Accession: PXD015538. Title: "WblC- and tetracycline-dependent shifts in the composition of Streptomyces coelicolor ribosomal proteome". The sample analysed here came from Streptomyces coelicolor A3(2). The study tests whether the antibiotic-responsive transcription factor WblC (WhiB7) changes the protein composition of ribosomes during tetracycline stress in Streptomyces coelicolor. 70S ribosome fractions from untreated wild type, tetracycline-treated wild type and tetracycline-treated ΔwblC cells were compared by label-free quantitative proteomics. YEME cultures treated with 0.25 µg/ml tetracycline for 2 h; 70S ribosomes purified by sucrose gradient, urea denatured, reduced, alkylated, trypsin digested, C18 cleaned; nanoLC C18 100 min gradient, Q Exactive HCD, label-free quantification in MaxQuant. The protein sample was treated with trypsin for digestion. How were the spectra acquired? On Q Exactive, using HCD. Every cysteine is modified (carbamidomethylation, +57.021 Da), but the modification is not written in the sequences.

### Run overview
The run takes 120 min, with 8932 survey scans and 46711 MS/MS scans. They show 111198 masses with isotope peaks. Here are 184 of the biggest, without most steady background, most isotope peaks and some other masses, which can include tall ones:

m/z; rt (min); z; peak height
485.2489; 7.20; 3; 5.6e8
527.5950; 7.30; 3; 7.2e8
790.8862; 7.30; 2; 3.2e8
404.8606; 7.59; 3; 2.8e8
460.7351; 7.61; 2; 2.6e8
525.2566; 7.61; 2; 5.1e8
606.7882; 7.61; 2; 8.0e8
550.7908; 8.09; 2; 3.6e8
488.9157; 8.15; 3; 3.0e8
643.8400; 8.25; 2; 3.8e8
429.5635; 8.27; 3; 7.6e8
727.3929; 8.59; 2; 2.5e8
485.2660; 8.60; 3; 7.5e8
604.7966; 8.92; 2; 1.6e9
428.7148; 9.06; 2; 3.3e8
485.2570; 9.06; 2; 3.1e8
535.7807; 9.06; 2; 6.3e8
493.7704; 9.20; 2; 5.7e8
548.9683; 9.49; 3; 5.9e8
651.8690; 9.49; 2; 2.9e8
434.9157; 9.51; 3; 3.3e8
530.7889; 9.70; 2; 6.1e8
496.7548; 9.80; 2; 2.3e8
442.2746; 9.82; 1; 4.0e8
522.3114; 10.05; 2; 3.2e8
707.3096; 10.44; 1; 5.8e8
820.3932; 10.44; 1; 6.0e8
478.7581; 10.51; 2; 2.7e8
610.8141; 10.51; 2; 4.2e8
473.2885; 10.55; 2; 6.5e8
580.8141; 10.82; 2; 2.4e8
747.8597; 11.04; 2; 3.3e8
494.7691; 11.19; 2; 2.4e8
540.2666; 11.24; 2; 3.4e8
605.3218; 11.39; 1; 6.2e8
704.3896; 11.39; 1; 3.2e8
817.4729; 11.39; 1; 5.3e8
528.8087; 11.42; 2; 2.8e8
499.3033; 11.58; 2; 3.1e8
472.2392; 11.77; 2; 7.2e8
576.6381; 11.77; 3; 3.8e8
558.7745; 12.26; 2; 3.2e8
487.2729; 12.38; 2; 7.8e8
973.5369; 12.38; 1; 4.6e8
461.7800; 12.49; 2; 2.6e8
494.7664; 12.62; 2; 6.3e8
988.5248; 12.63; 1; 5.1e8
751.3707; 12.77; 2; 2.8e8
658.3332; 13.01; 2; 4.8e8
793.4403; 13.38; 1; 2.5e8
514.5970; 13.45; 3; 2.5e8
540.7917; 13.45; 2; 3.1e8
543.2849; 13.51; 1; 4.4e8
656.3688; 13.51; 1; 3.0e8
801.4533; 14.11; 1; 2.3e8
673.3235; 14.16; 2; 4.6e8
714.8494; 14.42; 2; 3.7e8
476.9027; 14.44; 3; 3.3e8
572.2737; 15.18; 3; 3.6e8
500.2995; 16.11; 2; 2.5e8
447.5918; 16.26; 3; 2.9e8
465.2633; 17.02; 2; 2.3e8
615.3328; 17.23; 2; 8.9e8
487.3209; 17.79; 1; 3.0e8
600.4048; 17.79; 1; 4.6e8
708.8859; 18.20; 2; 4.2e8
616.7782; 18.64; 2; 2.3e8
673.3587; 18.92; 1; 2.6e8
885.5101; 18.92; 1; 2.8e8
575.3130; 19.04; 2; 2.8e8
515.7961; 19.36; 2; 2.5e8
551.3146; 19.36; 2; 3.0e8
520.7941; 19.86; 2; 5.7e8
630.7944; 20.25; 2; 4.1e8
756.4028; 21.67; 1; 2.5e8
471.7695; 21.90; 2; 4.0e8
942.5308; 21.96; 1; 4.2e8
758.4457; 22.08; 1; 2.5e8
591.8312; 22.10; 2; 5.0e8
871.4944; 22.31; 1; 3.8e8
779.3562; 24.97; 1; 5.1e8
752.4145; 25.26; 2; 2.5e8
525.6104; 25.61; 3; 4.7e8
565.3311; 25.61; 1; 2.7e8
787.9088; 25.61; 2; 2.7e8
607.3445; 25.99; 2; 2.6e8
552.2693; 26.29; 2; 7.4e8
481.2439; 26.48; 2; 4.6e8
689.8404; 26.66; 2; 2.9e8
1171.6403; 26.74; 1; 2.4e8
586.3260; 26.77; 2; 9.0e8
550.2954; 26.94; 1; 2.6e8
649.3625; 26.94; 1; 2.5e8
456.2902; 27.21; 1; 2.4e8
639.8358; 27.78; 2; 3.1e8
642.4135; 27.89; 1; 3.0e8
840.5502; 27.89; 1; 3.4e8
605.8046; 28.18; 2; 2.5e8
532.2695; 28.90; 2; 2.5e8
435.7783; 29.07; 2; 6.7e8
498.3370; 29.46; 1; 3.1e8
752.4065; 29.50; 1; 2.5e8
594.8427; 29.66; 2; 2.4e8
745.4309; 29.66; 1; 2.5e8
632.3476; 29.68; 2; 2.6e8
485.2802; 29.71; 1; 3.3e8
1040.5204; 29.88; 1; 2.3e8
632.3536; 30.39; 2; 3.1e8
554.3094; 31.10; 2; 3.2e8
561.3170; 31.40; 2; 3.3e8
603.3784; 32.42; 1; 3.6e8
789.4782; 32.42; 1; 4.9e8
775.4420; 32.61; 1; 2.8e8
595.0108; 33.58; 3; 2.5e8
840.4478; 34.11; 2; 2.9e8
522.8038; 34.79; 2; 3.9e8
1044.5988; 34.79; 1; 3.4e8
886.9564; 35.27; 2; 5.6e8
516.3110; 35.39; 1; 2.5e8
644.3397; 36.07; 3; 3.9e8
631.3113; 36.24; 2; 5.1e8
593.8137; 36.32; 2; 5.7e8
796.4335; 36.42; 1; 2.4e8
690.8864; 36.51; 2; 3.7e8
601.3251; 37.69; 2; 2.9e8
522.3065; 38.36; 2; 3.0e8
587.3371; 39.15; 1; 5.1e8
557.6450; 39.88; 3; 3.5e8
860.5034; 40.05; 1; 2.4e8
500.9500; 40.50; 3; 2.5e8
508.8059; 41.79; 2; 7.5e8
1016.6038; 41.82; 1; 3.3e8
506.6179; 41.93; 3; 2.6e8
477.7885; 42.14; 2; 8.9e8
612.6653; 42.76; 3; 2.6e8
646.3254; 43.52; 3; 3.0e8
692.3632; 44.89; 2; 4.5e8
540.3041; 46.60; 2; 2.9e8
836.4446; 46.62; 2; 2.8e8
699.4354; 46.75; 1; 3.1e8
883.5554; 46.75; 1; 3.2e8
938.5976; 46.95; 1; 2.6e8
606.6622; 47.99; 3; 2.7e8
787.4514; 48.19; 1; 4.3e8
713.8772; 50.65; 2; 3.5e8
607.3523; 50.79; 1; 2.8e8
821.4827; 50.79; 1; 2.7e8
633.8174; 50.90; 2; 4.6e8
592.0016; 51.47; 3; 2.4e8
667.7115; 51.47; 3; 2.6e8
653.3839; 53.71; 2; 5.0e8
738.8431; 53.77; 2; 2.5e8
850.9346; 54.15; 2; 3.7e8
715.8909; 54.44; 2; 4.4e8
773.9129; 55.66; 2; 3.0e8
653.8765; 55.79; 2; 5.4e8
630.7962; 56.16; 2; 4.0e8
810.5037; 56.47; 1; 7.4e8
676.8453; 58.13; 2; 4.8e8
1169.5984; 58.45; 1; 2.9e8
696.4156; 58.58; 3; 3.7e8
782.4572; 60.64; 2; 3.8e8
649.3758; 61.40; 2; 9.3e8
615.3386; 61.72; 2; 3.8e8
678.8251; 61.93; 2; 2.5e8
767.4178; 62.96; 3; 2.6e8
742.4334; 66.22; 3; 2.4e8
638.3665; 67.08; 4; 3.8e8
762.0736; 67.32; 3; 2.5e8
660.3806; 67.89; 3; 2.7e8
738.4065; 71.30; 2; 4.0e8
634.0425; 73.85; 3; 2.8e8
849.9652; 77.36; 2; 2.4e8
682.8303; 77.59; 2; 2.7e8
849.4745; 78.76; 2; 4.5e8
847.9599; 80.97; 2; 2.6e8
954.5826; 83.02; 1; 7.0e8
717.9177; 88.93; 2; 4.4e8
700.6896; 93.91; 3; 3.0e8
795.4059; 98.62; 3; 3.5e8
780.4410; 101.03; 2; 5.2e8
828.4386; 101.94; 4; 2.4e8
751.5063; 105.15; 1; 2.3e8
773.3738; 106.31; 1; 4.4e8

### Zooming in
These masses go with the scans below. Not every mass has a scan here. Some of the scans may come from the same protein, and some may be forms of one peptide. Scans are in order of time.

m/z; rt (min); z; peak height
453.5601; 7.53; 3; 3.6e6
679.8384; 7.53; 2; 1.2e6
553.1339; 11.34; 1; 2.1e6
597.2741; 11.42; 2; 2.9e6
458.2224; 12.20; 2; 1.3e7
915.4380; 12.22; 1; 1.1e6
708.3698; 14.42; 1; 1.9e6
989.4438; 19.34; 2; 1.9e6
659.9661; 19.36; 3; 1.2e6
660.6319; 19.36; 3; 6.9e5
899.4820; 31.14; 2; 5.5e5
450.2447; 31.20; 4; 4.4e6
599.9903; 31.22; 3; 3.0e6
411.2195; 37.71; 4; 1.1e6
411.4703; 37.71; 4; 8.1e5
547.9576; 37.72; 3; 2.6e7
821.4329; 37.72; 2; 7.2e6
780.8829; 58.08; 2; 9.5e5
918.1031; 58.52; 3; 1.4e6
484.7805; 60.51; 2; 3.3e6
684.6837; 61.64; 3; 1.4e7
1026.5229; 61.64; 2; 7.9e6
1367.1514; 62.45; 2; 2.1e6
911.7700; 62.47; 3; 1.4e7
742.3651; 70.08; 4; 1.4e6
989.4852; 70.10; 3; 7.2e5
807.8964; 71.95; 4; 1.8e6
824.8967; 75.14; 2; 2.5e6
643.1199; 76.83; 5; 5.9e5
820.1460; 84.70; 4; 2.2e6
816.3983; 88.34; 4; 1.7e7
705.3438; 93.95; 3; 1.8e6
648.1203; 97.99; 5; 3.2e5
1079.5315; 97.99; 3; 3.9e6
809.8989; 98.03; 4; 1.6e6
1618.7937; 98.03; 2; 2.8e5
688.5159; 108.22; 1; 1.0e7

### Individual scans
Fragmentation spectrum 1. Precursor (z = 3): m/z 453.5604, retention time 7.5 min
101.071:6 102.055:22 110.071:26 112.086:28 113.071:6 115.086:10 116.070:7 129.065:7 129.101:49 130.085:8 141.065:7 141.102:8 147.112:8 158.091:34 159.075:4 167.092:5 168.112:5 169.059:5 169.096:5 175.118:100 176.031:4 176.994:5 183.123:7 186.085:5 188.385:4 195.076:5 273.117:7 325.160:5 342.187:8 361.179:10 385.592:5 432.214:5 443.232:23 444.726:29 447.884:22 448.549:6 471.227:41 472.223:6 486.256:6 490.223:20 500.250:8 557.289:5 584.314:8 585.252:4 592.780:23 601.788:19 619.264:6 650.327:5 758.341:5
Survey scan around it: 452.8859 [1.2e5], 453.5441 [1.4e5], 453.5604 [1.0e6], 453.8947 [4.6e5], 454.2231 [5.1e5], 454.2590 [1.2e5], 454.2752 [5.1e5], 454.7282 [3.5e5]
Peak assignments: 175.118 is y1+; 361.179 is y3+; 490.223 is y4+; 619.264 is y5+; 444.726 is y7++; 601.788 is y10++; 342.187 is b3+; 471.227 is b4+; 584.314 is b5+; 592.780 is b10++; 158.091 is y1-NH3+; 273.117 is y2-NH3+; 758.341 is y6-NH3+; 325.160 is b3-NH3+; 443.232 is a4+; 447.884 is parent-NH3+++; 186.085 is int(AN); 102.055 is imm. E; 112.086 is imm. R-NH3
First choice: RANELREEADR
P(correct): 99%
Alternative assignments: n/a

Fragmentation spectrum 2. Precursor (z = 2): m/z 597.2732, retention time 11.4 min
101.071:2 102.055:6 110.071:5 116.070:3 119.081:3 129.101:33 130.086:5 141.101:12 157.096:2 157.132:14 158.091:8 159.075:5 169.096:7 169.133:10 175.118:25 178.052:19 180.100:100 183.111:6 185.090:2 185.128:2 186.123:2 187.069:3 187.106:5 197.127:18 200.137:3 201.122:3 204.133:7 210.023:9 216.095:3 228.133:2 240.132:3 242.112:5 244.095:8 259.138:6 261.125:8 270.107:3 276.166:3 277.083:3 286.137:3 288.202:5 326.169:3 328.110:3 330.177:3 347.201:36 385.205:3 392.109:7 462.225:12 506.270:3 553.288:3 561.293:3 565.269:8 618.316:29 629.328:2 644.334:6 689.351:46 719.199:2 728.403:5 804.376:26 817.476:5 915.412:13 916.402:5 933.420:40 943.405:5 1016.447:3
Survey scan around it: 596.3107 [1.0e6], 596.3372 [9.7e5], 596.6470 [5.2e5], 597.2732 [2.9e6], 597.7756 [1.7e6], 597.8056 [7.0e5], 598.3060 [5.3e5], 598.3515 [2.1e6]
Peak assignments: 175.118 is y1+; 276.166 is y2+; 347.201 is y3+; 462.225 is y4+; 561.293 is y5+; 618.316 is y6+; 689.351 is y7+; 804.376 is y8+; 933.420 is y9+; 261.125 is b2+; 158.091 is y1-NH3+; 259.138 is y2-NH3+; 330.177 is y3-NH3+; 915.412 is y9-H2O+; 916.402 is y9-NH3+; 197.127 is b2-CH4SO+; 326.169 is b3-CH4SO+; 565.269 is parent-CH4SO++; 129.101 is int(GV-CO); 157.096 is int(GV); 159.075 is int(DA-CO); 187.069 is int(DA); 228.133 is int(AGV); 277.083 is int(M(ox)E); 286.137 is int(VDA); 392.109 is int(M(ox)ED); 102.055 is imm. E
First choice: LM(ox)EDAGVDATR
P(correct): 99%
Alternative assignments: n/a

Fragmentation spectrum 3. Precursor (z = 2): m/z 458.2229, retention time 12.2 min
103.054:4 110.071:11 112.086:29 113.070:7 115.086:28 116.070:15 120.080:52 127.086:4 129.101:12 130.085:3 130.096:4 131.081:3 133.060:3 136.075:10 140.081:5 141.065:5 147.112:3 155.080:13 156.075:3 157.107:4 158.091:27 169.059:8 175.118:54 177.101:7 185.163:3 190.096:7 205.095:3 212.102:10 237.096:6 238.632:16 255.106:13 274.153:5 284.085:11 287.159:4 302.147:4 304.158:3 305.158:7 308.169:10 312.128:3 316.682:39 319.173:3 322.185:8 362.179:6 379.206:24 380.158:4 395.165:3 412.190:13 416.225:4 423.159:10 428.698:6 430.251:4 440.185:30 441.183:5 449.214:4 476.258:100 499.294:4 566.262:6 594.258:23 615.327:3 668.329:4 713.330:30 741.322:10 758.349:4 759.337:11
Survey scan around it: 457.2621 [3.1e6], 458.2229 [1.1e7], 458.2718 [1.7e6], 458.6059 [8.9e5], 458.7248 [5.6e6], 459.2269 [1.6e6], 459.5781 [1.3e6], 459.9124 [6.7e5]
Peak assignments: 175.118 is y1+; 322.185 is y2+; 379.206 is y3+; 476.258 is y4+; 238.632 is y4++; 316.682 is y5++; 169.059 is b2+; 284.085 is b3+; 440.185 is b4+; 594.258 is b6+; 741.322 is b7+; 157.107 is y1-H2O+; 158.091 is y1-NH3+; 305.158 is y2-NH3+; 362.179 is y3-NH3+; 615.327 is y5-NH3+; 308.169 is y5-NH3++; 423.159 is b4-NH3+; 141.065 is a2+; 412.190 is a4+; 566.262 is a6+; 713.330 is a7+; 449.214 is parent-H2O++; 127.086 is int(PG-CO); 155.080 is int(PG); 177.101 is int(GF-CO); 205.095 is int(GF); 302.147 is int(PGF); 112.086 is imm. R-NH3; 120.080 is imm. F
First choice: (pyro)-QGDRPGFR
P(correct): 99%
Alternative assignments: n/a

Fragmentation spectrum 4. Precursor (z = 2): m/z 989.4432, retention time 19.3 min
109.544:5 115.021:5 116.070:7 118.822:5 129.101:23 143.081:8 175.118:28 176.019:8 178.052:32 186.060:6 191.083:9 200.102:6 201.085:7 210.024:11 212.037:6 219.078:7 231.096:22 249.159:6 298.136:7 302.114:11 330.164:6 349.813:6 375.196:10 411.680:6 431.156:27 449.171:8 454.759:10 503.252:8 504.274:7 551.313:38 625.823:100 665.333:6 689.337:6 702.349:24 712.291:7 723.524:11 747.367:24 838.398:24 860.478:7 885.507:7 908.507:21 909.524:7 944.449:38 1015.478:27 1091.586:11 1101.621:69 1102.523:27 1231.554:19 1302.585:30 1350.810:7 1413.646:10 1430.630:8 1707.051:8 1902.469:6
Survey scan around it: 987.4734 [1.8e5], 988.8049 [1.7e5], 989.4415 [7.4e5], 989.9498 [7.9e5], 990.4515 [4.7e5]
Peak assignments: 175.118 is y1+; 375.196 is y3+; 503.252 is y4+; 702.349 is y6+; 944.449 is y9+; 1015.478 is y10+; 1102.523 is y11+; 1231.554 is y12+; 1302.585 is y13+; 1430.630 is y14+; 219.078 is b2+; 449.171 is b4+; 1413.646 is y14-NH3+; 302.114 is b3-H2O+; 431.156 is b4-H2O+; 191.083 is a2+; 330.164 is int(TEV)
First choice: SMTEVQAESAGNAAQQAER
P(correct): 99%
Alternative assignments: n/a

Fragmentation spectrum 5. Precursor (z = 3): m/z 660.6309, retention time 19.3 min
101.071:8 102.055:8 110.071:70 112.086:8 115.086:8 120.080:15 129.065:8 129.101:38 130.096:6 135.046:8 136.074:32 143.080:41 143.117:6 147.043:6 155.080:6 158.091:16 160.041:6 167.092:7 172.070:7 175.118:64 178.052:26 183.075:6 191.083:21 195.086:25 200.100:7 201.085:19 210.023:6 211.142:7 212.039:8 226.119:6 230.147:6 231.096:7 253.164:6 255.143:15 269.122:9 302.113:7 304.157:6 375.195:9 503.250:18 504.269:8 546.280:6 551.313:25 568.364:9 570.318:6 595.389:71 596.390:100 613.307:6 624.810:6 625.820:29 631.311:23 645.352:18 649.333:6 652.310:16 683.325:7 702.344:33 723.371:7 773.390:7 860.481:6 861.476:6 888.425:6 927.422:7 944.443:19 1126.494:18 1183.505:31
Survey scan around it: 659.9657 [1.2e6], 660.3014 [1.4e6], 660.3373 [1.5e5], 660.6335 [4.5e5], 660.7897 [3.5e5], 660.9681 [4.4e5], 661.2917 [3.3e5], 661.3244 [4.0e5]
Peak assignments: 175.118 is y1+; 304.157 is y2+; 375.195 is y3+; 503.250 is y4+; 631.311 is y5+; 702.344 is y6+; 773.390 is y7+; 944.443 is y9+; 158.091 is y1-NH3+; 613.307 is y5-H2O+; 927.422 is y9-NH3+; 302.113 is b3-H2O+; 191.083 is a2+; 101.071 is imm. Q; 102.055 is imm. E; 112.086 is imm. R-NH3
First choice: SMTEVQAESAGNAAQQAER picked at isotope +2
P(correct): 70%
Alternative assignments: SMTEVQ(deam)AESAGNAAQQAER picked at isotope +1 - 20%
Deamidation and a 13C precursor both add about 1 Da.

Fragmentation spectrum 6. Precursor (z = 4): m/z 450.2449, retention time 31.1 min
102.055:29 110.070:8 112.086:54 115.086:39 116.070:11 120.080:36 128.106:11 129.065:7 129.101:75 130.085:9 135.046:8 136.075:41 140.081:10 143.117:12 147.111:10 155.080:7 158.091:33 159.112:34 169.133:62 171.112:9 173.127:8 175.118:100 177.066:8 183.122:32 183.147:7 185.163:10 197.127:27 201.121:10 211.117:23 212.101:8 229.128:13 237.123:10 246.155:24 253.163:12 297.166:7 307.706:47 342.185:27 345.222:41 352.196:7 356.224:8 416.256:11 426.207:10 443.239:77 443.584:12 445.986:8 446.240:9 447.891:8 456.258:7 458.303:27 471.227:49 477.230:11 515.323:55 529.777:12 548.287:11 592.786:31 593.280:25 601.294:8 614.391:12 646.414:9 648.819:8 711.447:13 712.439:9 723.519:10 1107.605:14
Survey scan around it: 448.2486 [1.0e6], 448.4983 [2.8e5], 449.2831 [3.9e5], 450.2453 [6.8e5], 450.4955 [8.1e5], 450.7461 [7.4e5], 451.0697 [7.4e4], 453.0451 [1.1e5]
Relative to scan 1, this peptide measures about 439.29 Da heavier. Shared peaks include that scan's b3+, b4+, b10++ and y1+.
Peak assignments: 175.118 is y1+; 246.155 is y2+; 345.222 is y3+; 458.303 is y4+; 307.706 is y5++; 529.777 is y9++; 342.185 is b3+; 471.227 is b4+; 592.786 is b10++; 158.091 is y1-NH3+; 229.128 is y2-NH3+; 456.258 is y8-H2O++; 211.117 is b2-NH3+; 445.986 is parent-NH3++++; 102.055 is imm. E; 112.086 is imm. R-NH3; 446.240 is parent-NH3++++ isotope
First choice: RANELREEADRLVAR
P(correct): 99%
Alternative assignments: n/a

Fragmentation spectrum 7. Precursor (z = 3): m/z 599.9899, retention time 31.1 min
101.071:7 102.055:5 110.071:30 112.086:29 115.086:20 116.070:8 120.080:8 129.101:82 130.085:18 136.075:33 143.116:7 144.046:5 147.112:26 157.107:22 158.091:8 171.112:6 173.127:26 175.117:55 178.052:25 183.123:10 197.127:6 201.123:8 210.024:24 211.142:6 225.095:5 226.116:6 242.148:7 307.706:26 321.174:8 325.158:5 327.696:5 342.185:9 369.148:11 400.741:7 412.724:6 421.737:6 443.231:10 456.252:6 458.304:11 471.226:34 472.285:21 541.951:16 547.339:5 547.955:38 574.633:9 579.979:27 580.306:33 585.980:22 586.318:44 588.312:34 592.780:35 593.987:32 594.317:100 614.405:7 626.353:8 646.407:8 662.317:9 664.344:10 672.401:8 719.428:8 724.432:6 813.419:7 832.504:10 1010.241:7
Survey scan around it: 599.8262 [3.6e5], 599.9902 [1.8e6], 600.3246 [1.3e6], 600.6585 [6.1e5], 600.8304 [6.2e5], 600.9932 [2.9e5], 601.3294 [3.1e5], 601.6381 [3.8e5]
The same neutral mass as scan 6, at another charge and at about the same time. Recurring here: scan 6's b3+, b4+, b10++, y1+, y4+ and y5++.
Peak assignments: 175.117 is y1+; 458.304 is y4+; 614.405 is y5+; 307.706 is y5++; 400.741 is y7++; 547.955 is y14+++; 342.185 is b3+; 471.226 is b4+; 592.780 is b10++; 157.107 is y1-H2O+; 158.091 is y1-NH3+; 456.252 is y8-H2O++; 325.158 is b3-NH3+; 662.317 is b11-NH3++; 443.231 is a4+; 593.987 is parent-H2O+++; 594.317 is parent-NH3+++; 102.055 is imm. E; 112.086 is imm. R-NH3
First choice: RANELREEADRLVAR
P(correct): 90%
Alternative assignments: n/a

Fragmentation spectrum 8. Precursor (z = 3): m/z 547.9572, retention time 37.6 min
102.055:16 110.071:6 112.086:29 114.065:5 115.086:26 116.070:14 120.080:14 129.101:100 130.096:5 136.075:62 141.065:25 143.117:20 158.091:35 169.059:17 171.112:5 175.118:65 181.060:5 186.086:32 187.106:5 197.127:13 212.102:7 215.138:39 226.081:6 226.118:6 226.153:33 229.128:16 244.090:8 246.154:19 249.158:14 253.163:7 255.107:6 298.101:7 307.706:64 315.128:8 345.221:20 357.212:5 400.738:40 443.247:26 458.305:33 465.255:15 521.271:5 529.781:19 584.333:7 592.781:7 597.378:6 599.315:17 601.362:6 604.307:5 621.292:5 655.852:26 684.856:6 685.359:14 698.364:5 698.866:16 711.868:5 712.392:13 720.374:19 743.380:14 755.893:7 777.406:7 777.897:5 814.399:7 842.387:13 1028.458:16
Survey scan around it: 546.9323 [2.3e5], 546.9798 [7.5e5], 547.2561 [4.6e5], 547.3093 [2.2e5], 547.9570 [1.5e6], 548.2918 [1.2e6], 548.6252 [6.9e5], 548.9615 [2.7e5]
Against scan 7, the neutral mass is about 156.10 Da lighter. Recurring here: that scan's y1+, y4+, y5++ and y7++. Shifted by that mass: scan 7's b3+ to 186.086 (b2+ here), b4+ to 315.128 (b3+ here).
Peak assignments: 175.118 is y1+; 246.154 is y2+; 345.221 is y3+; 458.305 is y4+; 307.706 is y5++; 400.738 is y7++; 465.255 is y8++; 529.781 is y9++; 443.247 is y11+++; 186.086 is b2+; 315.128 is b3+; 842.387 is b7+; 1028.458 is b9+; 592.781 is b10++; 698.866 is b12++; 229.128 is y2-NH3+; 597.378 is y5-NH3+; 521.271 is y9-NH3++; 599.315 is y10-NH3++; 655.852 is y11-NH3++; 720.374 is y12-NH3++; 777.406 is y13-NH3++; 169.059 is b2-NH3+; 298.101 is b3-NH3+; 158.091 is a2+; 814.399 is a7+; 143.117 is int(VA-CO); 171.112 is int(VA); 226.081 is int(NE-H2O); 244.090 is int(NE); 102.055 is imm. E; 112.086 is imm. R-NH3
First choice: ANELREEADRLVAR
P(correct): 99%
Alternative assignments: n/a

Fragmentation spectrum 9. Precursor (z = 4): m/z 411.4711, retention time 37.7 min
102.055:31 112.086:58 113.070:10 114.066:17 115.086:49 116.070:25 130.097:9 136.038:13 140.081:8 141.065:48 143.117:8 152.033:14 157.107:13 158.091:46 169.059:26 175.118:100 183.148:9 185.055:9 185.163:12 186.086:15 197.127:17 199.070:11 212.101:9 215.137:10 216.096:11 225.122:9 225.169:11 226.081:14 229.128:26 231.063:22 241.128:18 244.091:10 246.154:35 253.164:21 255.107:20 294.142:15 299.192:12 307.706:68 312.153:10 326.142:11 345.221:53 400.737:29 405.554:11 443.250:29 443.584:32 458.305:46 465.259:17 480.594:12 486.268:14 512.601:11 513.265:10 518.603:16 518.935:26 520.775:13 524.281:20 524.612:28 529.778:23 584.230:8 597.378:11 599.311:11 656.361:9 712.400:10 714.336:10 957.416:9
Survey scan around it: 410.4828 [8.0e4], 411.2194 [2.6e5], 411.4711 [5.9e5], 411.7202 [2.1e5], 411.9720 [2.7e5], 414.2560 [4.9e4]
Peak assignments: 175.118 is y1+; 246.154 is y2+; 345.221 is y3+; 458.305 is y4+; 307.706 is y5++; 400.737 is y7++; 465.259 is y8++; 529.778 is y9++; 405.554 is y10+++; 443.250 is y11+++; 486.268 is y12+++; 524.281 is y13+++; 186.086 is b2+; 157.107 is y1-H2O+; 229.128 is y2-NH3+; 597.378 is y5-NH3+; 299.192 is y5-NH3++; 712.400 is y6-NH3+; 520.775 is y9-H2O++; 599.311 is y10-NH3++; 169.059 is b2-NH3+; 158.091 is a2+; 216.096 is int(NE-CO); 226.081 is int(NE-H2O); 244.091 is int(NE); 102.055 is imm. E; 112.086 is imm. R-NH3; 443.584 is y11+++ isotope; 524.612 is y13+++ isotope
First choice: ANELREEADRLVAR picked at isotope +1
P(correct): 99%
Alternative assignments: n/a

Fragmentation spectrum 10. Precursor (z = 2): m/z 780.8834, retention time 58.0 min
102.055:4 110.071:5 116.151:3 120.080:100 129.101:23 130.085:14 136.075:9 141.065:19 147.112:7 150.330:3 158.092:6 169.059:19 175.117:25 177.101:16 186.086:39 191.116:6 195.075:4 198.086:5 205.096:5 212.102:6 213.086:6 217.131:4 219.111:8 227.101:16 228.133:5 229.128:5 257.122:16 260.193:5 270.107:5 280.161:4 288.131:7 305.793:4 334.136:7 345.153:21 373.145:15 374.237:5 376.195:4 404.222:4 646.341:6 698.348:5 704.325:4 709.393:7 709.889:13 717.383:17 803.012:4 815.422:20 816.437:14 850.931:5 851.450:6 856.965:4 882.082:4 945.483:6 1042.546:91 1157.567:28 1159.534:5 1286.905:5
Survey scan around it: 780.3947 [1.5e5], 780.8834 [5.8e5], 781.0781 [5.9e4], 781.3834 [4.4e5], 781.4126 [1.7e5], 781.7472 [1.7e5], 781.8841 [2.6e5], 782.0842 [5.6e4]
Peak assignments: 175.117 is y1+; 404.222 is y4+; 646.341 is y6+; 717.383 is y7+; 945.483 is y9+; 1042.546 is y10+; 1157.567 is y11+; 186.086 is b3+; 257.122 is b4+; 229.128 is y2-NH3+; 158.092 is a3+; 191.116 is int(AF-CO); 213.086 is int(DP); 219.111 is int(AF); 227.101 is int(PE); 334.136 is int(AFD); 102.055 is imm. E; 120.080 is imm. F
First choice: GGAAFDPEVAEITGAR
P(correct): 99%
Alternative assignments: n/a

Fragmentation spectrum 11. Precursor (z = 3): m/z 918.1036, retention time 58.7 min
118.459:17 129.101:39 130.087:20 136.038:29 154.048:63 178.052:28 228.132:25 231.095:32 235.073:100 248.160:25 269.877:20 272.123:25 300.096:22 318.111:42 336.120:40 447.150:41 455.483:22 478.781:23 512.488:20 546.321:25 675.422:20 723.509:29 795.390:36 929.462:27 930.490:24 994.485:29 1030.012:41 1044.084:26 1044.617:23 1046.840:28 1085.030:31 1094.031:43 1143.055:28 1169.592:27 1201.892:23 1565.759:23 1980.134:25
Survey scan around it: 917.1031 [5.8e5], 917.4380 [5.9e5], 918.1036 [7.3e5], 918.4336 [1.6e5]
Peak assignments: 248.160 is y2+; 546.321 is y5+; 994.485 is y19++; 1030.012 is y20++; 1094.031 is y21++; 235.073 is b2+; 336.120 is b3+; 129.101 is y1-H2O+; 130.087 is y1-NH3+; 1085.030 is y21-H2O++; 272.123 is b3-CH4SO+; 318.111 is b3-H2O+; 447.150 is b4-H2O+
First choice: SM(ox)TEVQAESAGN(deam)AAQQAEREVGQLTK picked at isotope +2
P(correct): 45%
Alternative assignments: SM(ox)TEVQAESAGNAAQQAEREVGQLTK picked at isotope +3 - 20%; SM(ox)TEVQAESAGNAAQQ(deam)AEREVGQLTK picked at isotope +2 - 10%; SM(ox)TEVQAESAGNAAQ(deam)QAEREVGQLTK picked at isotope +2 - 10%
Deamidation and a 13C precursor both add about 1 Da.

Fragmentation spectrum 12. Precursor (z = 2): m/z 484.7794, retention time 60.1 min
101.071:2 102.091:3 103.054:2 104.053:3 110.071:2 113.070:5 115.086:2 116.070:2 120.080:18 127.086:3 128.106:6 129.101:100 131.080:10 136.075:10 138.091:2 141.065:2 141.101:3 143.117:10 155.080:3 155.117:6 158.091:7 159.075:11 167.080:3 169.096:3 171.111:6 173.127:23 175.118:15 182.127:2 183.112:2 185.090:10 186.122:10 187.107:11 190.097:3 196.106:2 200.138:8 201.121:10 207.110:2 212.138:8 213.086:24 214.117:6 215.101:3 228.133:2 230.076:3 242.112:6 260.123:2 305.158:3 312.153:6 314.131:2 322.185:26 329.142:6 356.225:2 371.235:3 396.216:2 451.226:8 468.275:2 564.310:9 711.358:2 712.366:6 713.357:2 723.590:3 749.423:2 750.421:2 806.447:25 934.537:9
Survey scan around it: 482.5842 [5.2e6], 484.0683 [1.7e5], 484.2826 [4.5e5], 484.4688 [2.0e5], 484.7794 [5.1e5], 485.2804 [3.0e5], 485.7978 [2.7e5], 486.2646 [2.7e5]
Peak assignments: -
First choice: not identified

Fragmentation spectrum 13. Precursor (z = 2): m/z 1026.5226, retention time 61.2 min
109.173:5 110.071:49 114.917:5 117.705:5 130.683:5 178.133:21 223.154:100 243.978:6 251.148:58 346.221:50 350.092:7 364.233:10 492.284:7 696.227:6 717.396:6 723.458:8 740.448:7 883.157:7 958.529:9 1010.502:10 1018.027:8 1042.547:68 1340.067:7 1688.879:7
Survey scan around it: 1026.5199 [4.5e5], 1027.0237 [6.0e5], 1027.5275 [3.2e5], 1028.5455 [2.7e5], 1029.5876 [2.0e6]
Peak assignments: 717.396 is y7+; 1042.547 is y10+; 251.148 is b2+; 364.233 is b3+; 492.284 is b4+; 1010.502 is b10+; 346.221 is b3-H2O+; 223.154 is a2+; 1018.027 is parent-NH3++; 110.071 is imm. H
First choice: HIIQGGAAFDPEVAEITGAR
P(correct): 90%
Alternative assignments: n/a

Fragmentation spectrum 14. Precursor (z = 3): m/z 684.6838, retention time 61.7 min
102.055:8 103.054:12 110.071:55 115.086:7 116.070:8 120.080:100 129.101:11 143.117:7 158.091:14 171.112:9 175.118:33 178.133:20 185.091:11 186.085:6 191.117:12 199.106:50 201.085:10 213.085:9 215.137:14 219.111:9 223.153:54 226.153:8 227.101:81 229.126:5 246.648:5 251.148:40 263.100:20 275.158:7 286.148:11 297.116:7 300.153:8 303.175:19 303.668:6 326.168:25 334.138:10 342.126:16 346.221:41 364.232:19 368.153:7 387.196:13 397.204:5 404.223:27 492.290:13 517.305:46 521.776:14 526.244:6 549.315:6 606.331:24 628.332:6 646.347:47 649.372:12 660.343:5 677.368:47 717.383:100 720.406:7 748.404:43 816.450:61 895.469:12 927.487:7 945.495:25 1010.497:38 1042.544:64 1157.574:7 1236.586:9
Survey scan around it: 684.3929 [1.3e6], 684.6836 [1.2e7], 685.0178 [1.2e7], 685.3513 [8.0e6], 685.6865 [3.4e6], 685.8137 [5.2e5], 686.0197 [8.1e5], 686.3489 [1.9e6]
Same neutral mass as scan 13, in a different charge state. Shared peaks include scan 13's b2+, b3+, b4+, b10+, y7+ and y10+.
Peak assignments: 175.118 is y1+; 303.175 is y3+; 404.223 is y4+; 517.305 is y5+; 646.347 is y6+; 717.383 is y7+; 816.450 is y8+; 945.495 is y9+; 1042.544 is y10+; 521.776 is y10++; 1157.574 is y11+; 251.148 is b2+; 364.232 is b3+; 492.290 is b4+; 246.648 is b4++; 549.315 is b5+; 275.158 is b5++; 606.331 is b6+; 303.668 is b6++; 677.368 is b7+; 748.404 is b8+; 895.469 is b9+; 1010.497 is b10+; 1236.586 is b12+; 158.091 is y1-NH3+; 229.126 is y2-NH3+; 286.148 is y3-NH3+; 387.196 is y4-NH3+; 628.332 is y6-H2O+; 927.487 is y9-H2O+; 346.221 is b3-H2O+; 660.343 is b7-NH3+; 223.153 is a2+; 649.372 is a7+; 720.406 is a8+; 143.117 is int(VA-CO); 171.112 is int(VA); 185.091 is int(DP-CO); 186.085 is int(QG); 191.117 is int(AF-CO); 199.106 is int(PE-CO); 201.085 is int(AE); 213.085 is int(DP); 215.137 is int(IT); 219.111 is int(AF); 227.101 is int(PE); 263.100 is int(FD); 300.153 is int(EVA); 326.168 is int(PEV); 334.138 is int(AFD); 342.126 is int(DPE); 397.204 is int(PEVA); 526.244 is int(PEVAE); 102.055 is imm. E; 110.071 is imm. H; 120.080 is imm. F
First choice: HIIQGGAAFDPEVAEITGAR
P(correct): 99%
Alternative assignments: n/a

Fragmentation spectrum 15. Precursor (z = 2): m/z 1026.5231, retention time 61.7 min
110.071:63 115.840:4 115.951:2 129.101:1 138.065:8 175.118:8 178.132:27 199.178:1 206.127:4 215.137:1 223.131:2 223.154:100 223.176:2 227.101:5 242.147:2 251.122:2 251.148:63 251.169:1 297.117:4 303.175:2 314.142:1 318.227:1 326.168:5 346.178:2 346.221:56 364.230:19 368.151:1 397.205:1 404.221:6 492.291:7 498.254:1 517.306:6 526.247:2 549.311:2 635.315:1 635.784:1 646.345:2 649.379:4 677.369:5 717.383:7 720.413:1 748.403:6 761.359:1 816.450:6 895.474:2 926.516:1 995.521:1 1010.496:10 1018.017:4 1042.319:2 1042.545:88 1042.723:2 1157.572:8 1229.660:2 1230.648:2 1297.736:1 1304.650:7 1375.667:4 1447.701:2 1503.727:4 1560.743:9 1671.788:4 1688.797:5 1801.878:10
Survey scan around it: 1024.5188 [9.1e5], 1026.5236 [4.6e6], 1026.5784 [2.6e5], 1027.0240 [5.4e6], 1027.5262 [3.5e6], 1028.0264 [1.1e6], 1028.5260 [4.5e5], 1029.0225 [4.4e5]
Same precursor as scan 13. The peaks in common include scan 13's b2+, b3+, b4+, b10+, y7+ and y10+.
Peak assignments: 175.118 is y1+; 303.175 is y3+; 404.221 is y4+; 517.306 is y5+; 646.345 is y6+; 717.383 is y7+; 816.450 is y8+; 1042.545 is y10+; 1157.572 is y11+; 1304.650 is y12+; 1375.667 is y13+; 1503.727 is y15+; 1560.743 is y16+; 1688.797 is y17+; 1801.878 is y18+; 251.148 is b2+; 364.230 is b3+; 492.291 is b4+; 549.311 is b5+; 677.369 is b7+; 748.403 is b8+; 895.474 is b9+; 1010.496 is b10+; 1671.788 is y17-NH3+; 346.221 is b3-H2O+; 223.154 is a2+; 720.413 is a8+; 1018.017 is parent-NH3++; 215.137 is int(IT); 227.101 is int(PE); 242.147 is int(IQ); 314.142 is int(QGGA); 326.168 is int(PEV); 397.205 is int(PEVA); 526.247 is int(PEVAE); 110.071 is imm. H
First choice: HIIQGGAAFDPEVAEITGAR
P(correct): 99%
Alternative assignments: n/a

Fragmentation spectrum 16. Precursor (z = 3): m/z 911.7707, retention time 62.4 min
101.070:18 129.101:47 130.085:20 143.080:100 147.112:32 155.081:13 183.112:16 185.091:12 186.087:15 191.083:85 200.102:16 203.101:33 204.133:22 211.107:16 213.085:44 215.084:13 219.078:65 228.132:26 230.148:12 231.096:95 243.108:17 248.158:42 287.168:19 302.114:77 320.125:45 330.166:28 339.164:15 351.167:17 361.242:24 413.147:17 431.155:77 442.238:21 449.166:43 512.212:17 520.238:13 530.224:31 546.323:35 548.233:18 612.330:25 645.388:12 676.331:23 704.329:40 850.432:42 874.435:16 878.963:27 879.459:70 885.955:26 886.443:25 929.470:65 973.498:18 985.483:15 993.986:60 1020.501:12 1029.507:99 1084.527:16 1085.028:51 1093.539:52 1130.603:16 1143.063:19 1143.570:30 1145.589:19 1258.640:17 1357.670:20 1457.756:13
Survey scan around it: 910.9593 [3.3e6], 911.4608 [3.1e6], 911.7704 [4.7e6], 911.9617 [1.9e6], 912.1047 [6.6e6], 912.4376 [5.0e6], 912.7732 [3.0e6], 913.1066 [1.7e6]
Compared with scan 4, this peptide measures about 755.42 Da heavier. The peaks in common include scan 4's b2+ and b4+. Moved by the same mass: scan 4's y3+ to 1130.603 (y10+ here), y6+ to 1457.756 (y13+ here).
Peak assignments: 147.112 is y1+; 248.158 is y2+; 361.242 is y3+; 546.323 is y5+; 645.388 is y6+; 1130.603 is y10+; 1457.756 is y13+; 850.432 is y16++; 885.955 is y17++; 929.470 is y18++; 993.986 is y19++; 1029.507 is y20++; 1093.539 is y21++; 1143.063 is y22++; 219.078 is b2+; 320.125 is b3+; 449.166 is b4+; 548.233 is b5+; 129.101 is y1-H2O+; 130.085 is y1-NH3+; 230.148 is y2-H2O+; 985.483 is y19-NH3++; 1020.501 is y20-H2O++; 1084.527 is y21-H2O++; 1085.028 is y21-NH3++; 302.114 is b3-H2O+; 431.155 is b4-H2O+; 530.224 is b5-H2O+; 191.083 is a2+; 520.238 is a5+; 143.080 is int(AA); 186.087 is int(NA); 200.102 is int(QA); 203.101 is int(TE-CO); 213.085 is int(TE-H2O); 228.132 is int(VQ); 231.096 is int(TE); 243.108 is int(AGN); 330.166 is int(TEV); 101.070 is imm. Q; 1143.570 is y22++ isotope
First choice: SMTEVQAESAGNAAQQAEREVGQLTK
P(correct): 99%
Alternative assignments: n/a
Likely co-fragmented peptide: GRLDFDAVVATPDLM(ox)GK (2+, m/z 910.96): 204.133 is y2+; 351.167 is y3+; 442.238 is b4+; 676.331 is y6+; 704.329 is b6+; 874.435 is b8+; 973.498 is b9+; 1145.589 is b11+; 1357.670 is b13+

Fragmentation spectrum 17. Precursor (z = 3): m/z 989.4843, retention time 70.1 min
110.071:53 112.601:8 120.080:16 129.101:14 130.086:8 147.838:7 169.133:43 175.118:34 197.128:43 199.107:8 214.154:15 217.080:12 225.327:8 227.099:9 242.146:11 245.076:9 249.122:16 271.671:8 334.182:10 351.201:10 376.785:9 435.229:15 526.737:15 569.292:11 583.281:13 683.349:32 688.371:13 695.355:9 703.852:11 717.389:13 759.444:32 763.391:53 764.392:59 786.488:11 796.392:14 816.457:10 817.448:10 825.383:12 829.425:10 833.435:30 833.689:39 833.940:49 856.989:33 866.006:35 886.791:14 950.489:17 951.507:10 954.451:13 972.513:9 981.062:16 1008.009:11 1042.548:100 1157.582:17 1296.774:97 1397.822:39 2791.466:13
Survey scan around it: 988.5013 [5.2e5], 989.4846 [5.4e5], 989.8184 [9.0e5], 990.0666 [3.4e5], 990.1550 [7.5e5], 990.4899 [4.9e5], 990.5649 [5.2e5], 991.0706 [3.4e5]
Relative to scan 15, this peptide measures about 914.40 Da heavier. Shared peaks include that scan's y1+, y7+, y8+, y10+ and y11+.
Peak assignments: 175.118 is y1+; 717.389 is y7+; 816.457 is y8+; 1042.548 is y10+; 1157.582 is y11+; 245.076 is b2+; 526.737 is b10++; 583.281 is b11++; 703.852 is b13++; 796.392 is b16++; 954.451 is b19-NH3++; 217.080 is a2+; 110.071 is imm. H; 120.080 is imm. F
First choice: EDAGVDATRHIIQGGAAFDPEVAEITGAR
P(correct): 90%
Alternative assignments: n/a

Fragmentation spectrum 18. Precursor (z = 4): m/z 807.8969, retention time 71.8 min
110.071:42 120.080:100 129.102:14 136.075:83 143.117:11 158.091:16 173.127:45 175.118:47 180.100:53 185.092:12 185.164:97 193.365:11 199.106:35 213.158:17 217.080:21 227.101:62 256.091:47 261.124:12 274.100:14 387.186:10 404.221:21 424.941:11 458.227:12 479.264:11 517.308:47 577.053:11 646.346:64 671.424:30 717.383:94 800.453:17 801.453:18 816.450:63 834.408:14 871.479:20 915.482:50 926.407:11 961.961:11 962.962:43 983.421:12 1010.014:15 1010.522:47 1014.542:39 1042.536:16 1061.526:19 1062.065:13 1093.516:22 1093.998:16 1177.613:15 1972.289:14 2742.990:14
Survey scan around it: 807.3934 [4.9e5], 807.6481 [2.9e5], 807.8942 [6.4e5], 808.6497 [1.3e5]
Peak assignments: 175.118 is y1+; 404.221 is y4+; 517.308 is y5+; 646.346 is y6+; 717.383 is y7+; 816.450 is y8+; 1042.536 is y10+; 261.124 is b2+; 961.961 is b19++; 158.091 is y1-NH3+; 387.186 is int(VDAT); 110.071 is imm. H; 120.080 is imm. F
First choice: LM(ox)EDAGVDATRHIIQGGAAFDPEVAEITGAR picked at isotope +2
P(correct): 85%
Alternative assignments: n/a

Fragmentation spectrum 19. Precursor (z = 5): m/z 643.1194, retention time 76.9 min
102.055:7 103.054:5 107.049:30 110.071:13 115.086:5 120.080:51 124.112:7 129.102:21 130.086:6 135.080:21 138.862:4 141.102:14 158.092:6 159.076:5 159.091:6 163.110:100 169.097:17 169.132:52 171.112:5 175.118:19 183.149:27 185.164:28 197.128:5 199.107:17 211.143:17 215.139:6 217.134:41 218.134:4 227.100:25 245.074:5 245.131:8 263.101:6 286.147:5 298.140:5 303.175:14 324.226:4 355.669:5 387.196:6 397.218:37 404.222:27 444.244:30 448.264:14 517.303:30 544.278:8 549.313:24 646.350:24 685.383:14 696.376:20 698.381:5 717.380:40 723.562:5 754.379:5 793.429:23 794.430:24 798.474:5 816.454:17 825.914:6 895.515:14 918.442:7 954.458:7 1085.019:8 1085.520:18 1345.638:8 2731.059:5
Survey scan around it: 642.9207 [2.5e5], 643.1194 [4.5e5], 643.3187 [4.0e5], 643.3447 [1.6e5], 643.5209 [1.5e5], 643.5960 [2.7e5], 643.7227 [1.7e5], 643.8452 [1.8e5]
Peak assignments: 175.118 is y1+; 303.175 is y3+; 404.222 is y4+; 517.303 is y5+; 646.350 is y6+; 717.380 is y7+; 816.454 is y8+; 245.131 is b2+; 825.914 is b15++; 1085.019 is b21++; 158.092 is y1-NH3+; 286.147 is y3-NH3+; 387.196 is y4-NH3+; 217.134 is a2+; 102.055 is imm. E; 110.071 is imm. H; 120.080 is imm. F; 1085.520 is b21++ isotope
First choice: LMEDAGVDATRHIIQGGAAFDPEVAEITGAR picked at isotope +1
P(correct): 90%
Alternative assignments: n/a

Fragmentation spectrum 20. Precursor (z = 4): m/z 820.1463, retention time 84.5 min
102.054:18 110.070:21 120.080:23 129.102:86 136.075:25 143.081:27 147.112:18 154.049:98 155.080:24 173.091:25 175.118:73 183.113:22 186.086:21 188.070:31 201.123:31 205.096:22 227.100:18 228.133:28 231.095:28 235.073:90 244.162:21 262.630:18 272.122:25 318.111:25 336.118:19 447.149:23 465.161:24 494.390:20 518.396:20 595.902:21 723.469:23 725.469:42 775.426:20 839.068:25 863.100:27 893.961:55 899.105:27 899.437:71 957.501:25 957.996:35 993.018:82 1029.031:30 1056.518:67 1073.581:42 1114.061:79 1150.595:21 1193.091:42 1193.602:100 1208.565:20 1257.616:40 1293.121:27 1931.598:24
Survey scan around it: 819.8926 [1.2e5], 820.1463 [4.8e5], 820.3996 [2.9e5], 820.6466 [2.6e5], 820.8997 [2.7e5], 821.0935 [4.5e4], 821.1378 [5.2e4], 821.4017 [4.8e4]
Peak assignments: 175.118 is y1+; 775.426 is y6+; 1073.581 is y9+; 957.501 is y16++; 993.018 is y17++; 1114.061 is y20++; 1193.091 is y22++; 1257.616 is y23++; 1293.121 is y24++; 235.073 is b2+; 336.118 is b3+; 465.161 is b4+; 272.122 is b3-CH4SO+; 318.111 is b3-H2O+; 447.149 is b4-H2O+; 102.054 is imm. E; 957.996 is y16++ isotope; 1193.602 is y22++ isotope
First choice: SM(ox)TEVQAESAGNAAQQAEREVGQLTKELER picked at isotope +1
P(correct): 90%
Alternative assignments: n/a

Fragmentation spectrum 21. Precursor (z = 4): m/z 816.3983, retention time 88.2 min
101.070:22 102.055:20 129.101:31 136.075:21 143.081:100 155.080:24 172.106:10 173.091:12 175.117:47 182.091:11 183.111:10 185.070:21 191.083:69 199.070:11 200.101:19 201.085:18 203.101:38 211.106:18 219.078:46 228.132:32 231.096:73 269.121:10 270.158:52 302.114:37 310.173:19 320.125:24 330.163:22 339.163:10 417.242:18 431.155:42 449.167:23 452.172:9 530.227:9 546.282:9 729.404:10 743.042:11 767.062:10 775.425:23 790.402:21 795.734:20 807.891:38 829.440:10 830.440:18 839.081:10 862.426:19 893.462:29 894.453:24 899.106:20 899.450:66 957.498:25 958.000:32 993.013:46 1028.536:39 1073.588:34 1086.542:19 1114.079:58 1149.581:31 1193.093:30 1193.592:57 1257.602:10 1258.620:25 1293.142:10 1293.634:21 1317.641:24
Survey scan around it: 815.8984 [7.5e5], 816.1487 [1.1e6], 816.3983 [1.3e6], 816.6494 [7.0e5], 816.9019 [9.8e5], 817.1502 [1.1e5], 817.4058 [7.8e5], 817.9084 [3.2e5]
Peak assignments: 175.117 is y1+; 417.242 is y3+; 546.282 is y4+; 775.425 is y6+; 1073.588 is y9+; 729.404 is y12++; 829.440 is y14++; 893.462 is y15++; 957.498 is y16++; 993.013 is y17++; 1028.536 is y18++; 743.042 is y20+++; 1149.581 is y21++; 1193.093 is y22++; 795.734 is y22+++; 1293.142 is y24++; 862.426 is y24+++; 219.078 is b2+; 320.125 is b3+; 449.167 is b4+; 302.114 is b3-H2O+; 431.155 is b4-H2O+; 530.227 is b5-H2O+; 191.083 is a2+; 143.081 is int(AA); 172.106 is int(QA-CO); 173.091 is int(AE-CO); 200.101 is int(QA); 201.085 is int(AE); 203.101 is int(TE-CO); 228.132 is int(VQ); 231.096 is int(TE); 330.163 is int(TEV); 101.070 is imm. Q; 102.055 is imm. E; 958.000 is y16++ isotope; 1193.592 is y22++ isotope; 1293.634 is y24++ isotope
First choice: SMTEVQAESAGNAAQQAEREVGQLTKELER picked at isotope +2
P(correct): 98%
Alternative assignments: n/a

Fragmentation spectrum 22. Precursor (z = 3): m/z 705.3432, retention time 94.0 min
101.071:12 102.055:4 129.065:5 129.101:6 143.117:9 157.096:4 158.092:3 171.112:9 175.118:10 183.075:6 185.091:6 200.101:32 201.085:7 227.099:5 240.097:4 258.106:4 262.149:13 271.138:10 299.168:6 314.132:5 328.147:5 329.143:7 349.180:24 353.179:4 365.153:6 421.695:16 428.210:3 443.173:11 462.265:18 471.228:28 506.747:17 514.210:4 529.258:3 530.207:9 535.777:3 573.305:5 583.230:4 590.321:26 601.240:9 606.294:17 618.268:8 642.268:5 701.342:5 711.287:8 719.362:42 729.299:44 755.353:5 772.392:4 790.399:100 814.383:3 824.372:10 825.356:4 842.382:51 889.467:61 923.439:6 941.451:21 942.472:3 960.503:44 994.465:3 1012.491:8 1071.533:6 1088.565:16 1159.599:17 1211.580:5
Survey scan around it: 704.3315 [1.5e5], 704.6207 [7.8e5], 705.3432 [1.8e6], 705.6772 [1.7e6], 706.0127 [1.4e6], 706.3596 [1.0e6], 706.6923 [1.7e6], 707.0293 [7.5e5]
Peak assignments: 175.118 is y1+; 262.149 is y2+; 606.294 is y6+; 814.383 is y8+; 719.362 is b12++; 790.399 is b14++; 158.092 is y1-NH3+
First choice: RHTPVDGFYARHAATDGSR
P(correct): 40%
Alternative assignments: n/a

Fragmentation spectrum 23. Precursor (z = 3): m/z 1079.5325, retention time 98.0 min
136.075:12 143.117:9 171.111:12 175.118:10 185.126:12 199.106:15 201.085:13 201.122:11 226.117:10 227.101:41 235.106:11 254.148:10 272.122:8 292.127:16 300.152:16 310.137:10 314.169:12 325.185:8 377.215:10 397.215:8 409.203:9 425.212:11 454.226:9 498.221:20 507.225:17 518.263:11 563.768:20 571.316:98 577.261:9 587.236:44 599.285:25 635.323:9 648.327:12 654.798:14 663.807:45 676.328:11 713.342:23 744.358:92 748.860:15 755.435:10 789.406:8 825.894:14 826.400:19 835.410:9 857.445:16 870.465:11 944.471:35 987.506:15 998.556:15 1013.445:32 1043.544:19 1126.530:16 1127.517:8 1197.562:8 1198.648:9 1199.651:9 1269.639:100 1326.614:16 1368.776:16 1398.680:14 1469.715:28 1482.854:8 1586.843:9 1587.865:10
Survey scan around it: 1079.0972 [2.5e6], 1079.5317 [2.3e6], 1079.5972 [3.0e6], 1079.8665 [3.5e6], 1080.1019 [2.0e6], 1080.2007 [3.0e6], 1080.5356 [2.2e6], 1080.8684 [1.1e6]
Peak assignments: 175.118 is y1+; 518.263 is y5+; 744.358 is y7+; 857.445 is y8+; 944.471 is y9+; 1043.544 is y10+; 1269.639 is y12+; 635.323 is y12++; 1398.680 is y13+; 1469.715 is y14+; 835.410 is y16++; 587.236 is b5+; 1013.445 is b9+; 507.225 is b9++; 1126.530 is b10+; 563.768 is b10++; 1197.562 is b11+; 599.285 is b11++; 1326.614 is b12+; 663.807 is b12++; 713.342 is b13++; 748.860 is b14++; 498.221 is b9-H2O++; 654.798 is b12-H2O++; 825.894 is b16-H2O++; 826.400 is b16-NH3++; 143.117 is int(VA-CO); 171.111 is int(VA); 185.126 is int(LA); 199.106 is int(PE-CO); 201.085 is int(AE); 201.122 is int(TV); 227.101 is int(PE); 300.152 is int(AEV); 314.169 is int(LAE)
First choice: ERGEDPETVLAEVAATVAEPEVSLPEQSGAR
P(correct): 99%
Alternative assignments: n/a
Likely co-fragmented peptide: YAGIGDVIVATVKDAIPGGNVK (2+, m/z 1079.10): 235.106 is b2+; 292.127 is b3+; 571.316 is y6+; 577.261 is b6+; 676.328 is b7+; 755.435 is y8+; 789.406 is b8+; 870.465 is y9+; 998.556 is y10+; 1368.776 is y14+

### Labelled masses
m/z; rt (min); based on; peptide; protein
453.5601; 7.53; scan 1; RANELREEADR; ATP-dependent RNA helicase (Q9RKJ0)
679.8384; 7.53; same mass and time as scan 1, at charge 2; RANELREEADR; ATP-dependent RNA helicase (Q9RKJ0)
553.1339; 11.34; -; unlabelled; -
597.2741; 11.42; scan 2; LM(ox)EDAGVDATR; ATP-dependent RNA helicase (Q9RKJ0)
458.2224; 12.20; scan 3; (pyro)-QGDRPGFR; ATP-dependent RNA helicase (Q9RKJ0)
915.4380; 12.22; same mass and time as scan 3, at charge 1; (pyro)-QGDRPGFR; ATP-dependent RNA helicase (Q9RKJ0)
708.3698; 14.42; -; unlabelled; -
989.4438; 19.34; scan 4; SMTEVQAESAGNAAQQAER; ATP-dependent RNA helicase (Q9RKJ0)
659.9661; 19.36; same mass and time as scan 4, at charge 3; SMTEVQAESAGNAAQQAER; ATP-dependent RNA helicase (Q9RKJ0)
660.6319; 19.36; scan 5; SMTEVQAESAGNAAQQAER picked at isotope +2 (uncertain); ATP-dependent RNA helicase (Q9RKJ0)
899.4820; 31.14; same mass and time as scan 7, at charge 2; RANELREEADRLVAR; ATP-dependent RNA helicase (Q9RKJ0)
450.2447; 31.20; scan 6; RANELREEADRLVAR; ATP-dependent RNA helicase (Q9RKJ0)
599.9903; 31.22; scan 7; RANELREEADRLVAR; ATP-dependent RNA helicase (Q9RKJ0)
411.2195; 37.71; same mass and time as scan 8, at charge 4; ANELREEADRLVAR; ATP-dependent RNA helicase (Q9RKJ0)
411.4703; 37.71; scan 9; ANELREEADRLVAR picked at isotope +1; ATP-dependent RNA helicase (Q9RKJ0)
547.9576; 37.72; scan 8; ANELREEADRLVAR; ATP-dependent RNA helicase (Q9RKJ0)
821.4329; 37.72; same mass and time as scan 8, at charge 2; ANELREEADRLVAR; ATP-dependent RNA helicase (Q9RKJ0)
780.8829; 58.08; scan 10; GGAAFDPEVAEITGAR; ATP-dependent RNA helicase (Q9RKJ0)
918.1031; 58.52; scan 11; SM(ox)TEVQAESAGN(deam)AAQQAEREVGQLTK picked at isotope +2 (uncertain); ATP-dependent RNA helicase (Q9RKJ0)
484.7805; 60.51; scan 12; unlabelled; -
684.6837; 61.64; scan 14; HIIQGGAAFDPEVAEITGAR; ATP-dependent RNA helicase (Q9RKJ0)
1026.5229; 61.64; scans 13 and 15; HIIQGGAAFDPEVAEITGAR; ATP-dependent RNA helicase (Q9RKJ0)
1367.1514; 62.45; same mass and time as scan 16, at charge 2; SMTEVQAESAGNAAQQAEREVGQLTK; ATP-dependent RNA helicase (Q9RKJ0)
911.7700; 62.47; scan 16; SMTEVQAESAGNAAQQAEREVGQLTK; ATP-dependent RNA helicase (Q9RKJ0)
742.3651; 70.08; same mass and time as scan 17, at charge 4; EDAGVDATRHIIQGGAAFDPEVAEITGAR; ATP-dependent RNA helicase (Q9RKJ0)
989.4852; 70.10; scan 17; EDAGVDATRHIIQGGAAFDPEVAEITGAR; ATP-dependent RNA helicase (Q9RKJ0)
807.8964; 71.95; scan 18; LM(ox)EDAGVDATRHIIQGGAAFDPEVAEITGAR picked at isotope +2; ATP-dependent RNA helicase (Q9RKJ0)
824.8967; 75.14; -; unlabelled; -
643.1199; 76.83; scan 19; LMEDAGVDATRHIIQGGAAFDPEVAEITGAR picked at isotope +1; ATP-dependent RNA helicase (Q9RKJ0)
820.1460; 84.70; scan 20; SM(ox)TEVQAESAGNAAQQAEREVGQLTKELER picked at isotope +1; ATP-dependent RNA helicase (Q9RKJ0)
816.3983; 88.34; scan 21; SMTEVQAESAGNAAQQAEREVGQLTKELER picked at isotope +2; ATP-dependent RNA helicase (Q9RKJ0)
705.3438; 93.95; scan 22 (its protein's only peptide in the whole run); RHTPVDGFYARHAATDGSR (only a guess); tri1, if the peptide is right (rests on one peptide)
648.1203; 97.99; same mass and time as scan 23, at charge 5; ERGEDPETVLAEVAATVAEPEVSLPEQSGAR; ATP-dependent RNA helicase (Q9RKJ0)
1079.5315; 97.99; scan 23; ERGEDPETVLAEVAATVAEPEVSLPEQSGAR; ATP-dependent RNA helicase (Q9RKJ0)
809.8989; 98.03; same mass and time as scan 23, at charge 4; ERGEDPETVLAEVAATVAEPEVSLPEQSGAR; ATP-dependent RNA helicase (Q9RKJ0)
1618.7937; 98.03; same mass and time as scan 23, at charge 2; ERGEDPETVLAEVAATVAEPEVSLPEQSGAR; ATP-dependent RNA helicase (Q9RKJ0)
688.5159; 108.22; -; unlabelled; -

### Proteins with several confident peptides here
- Scans 1, 2, 3, 4, 5, 6, 7, 8, 9, 10, 11, 13, 14, 15, 16, 17, 18, 19, 20, 21 and 23: 13 peptides of ATP-dependent RNA helicase (SCO4096, Q9RKJ0). These scans cover residues 415-475, 479-493, 497-527 and 701-708 of its 740 residues.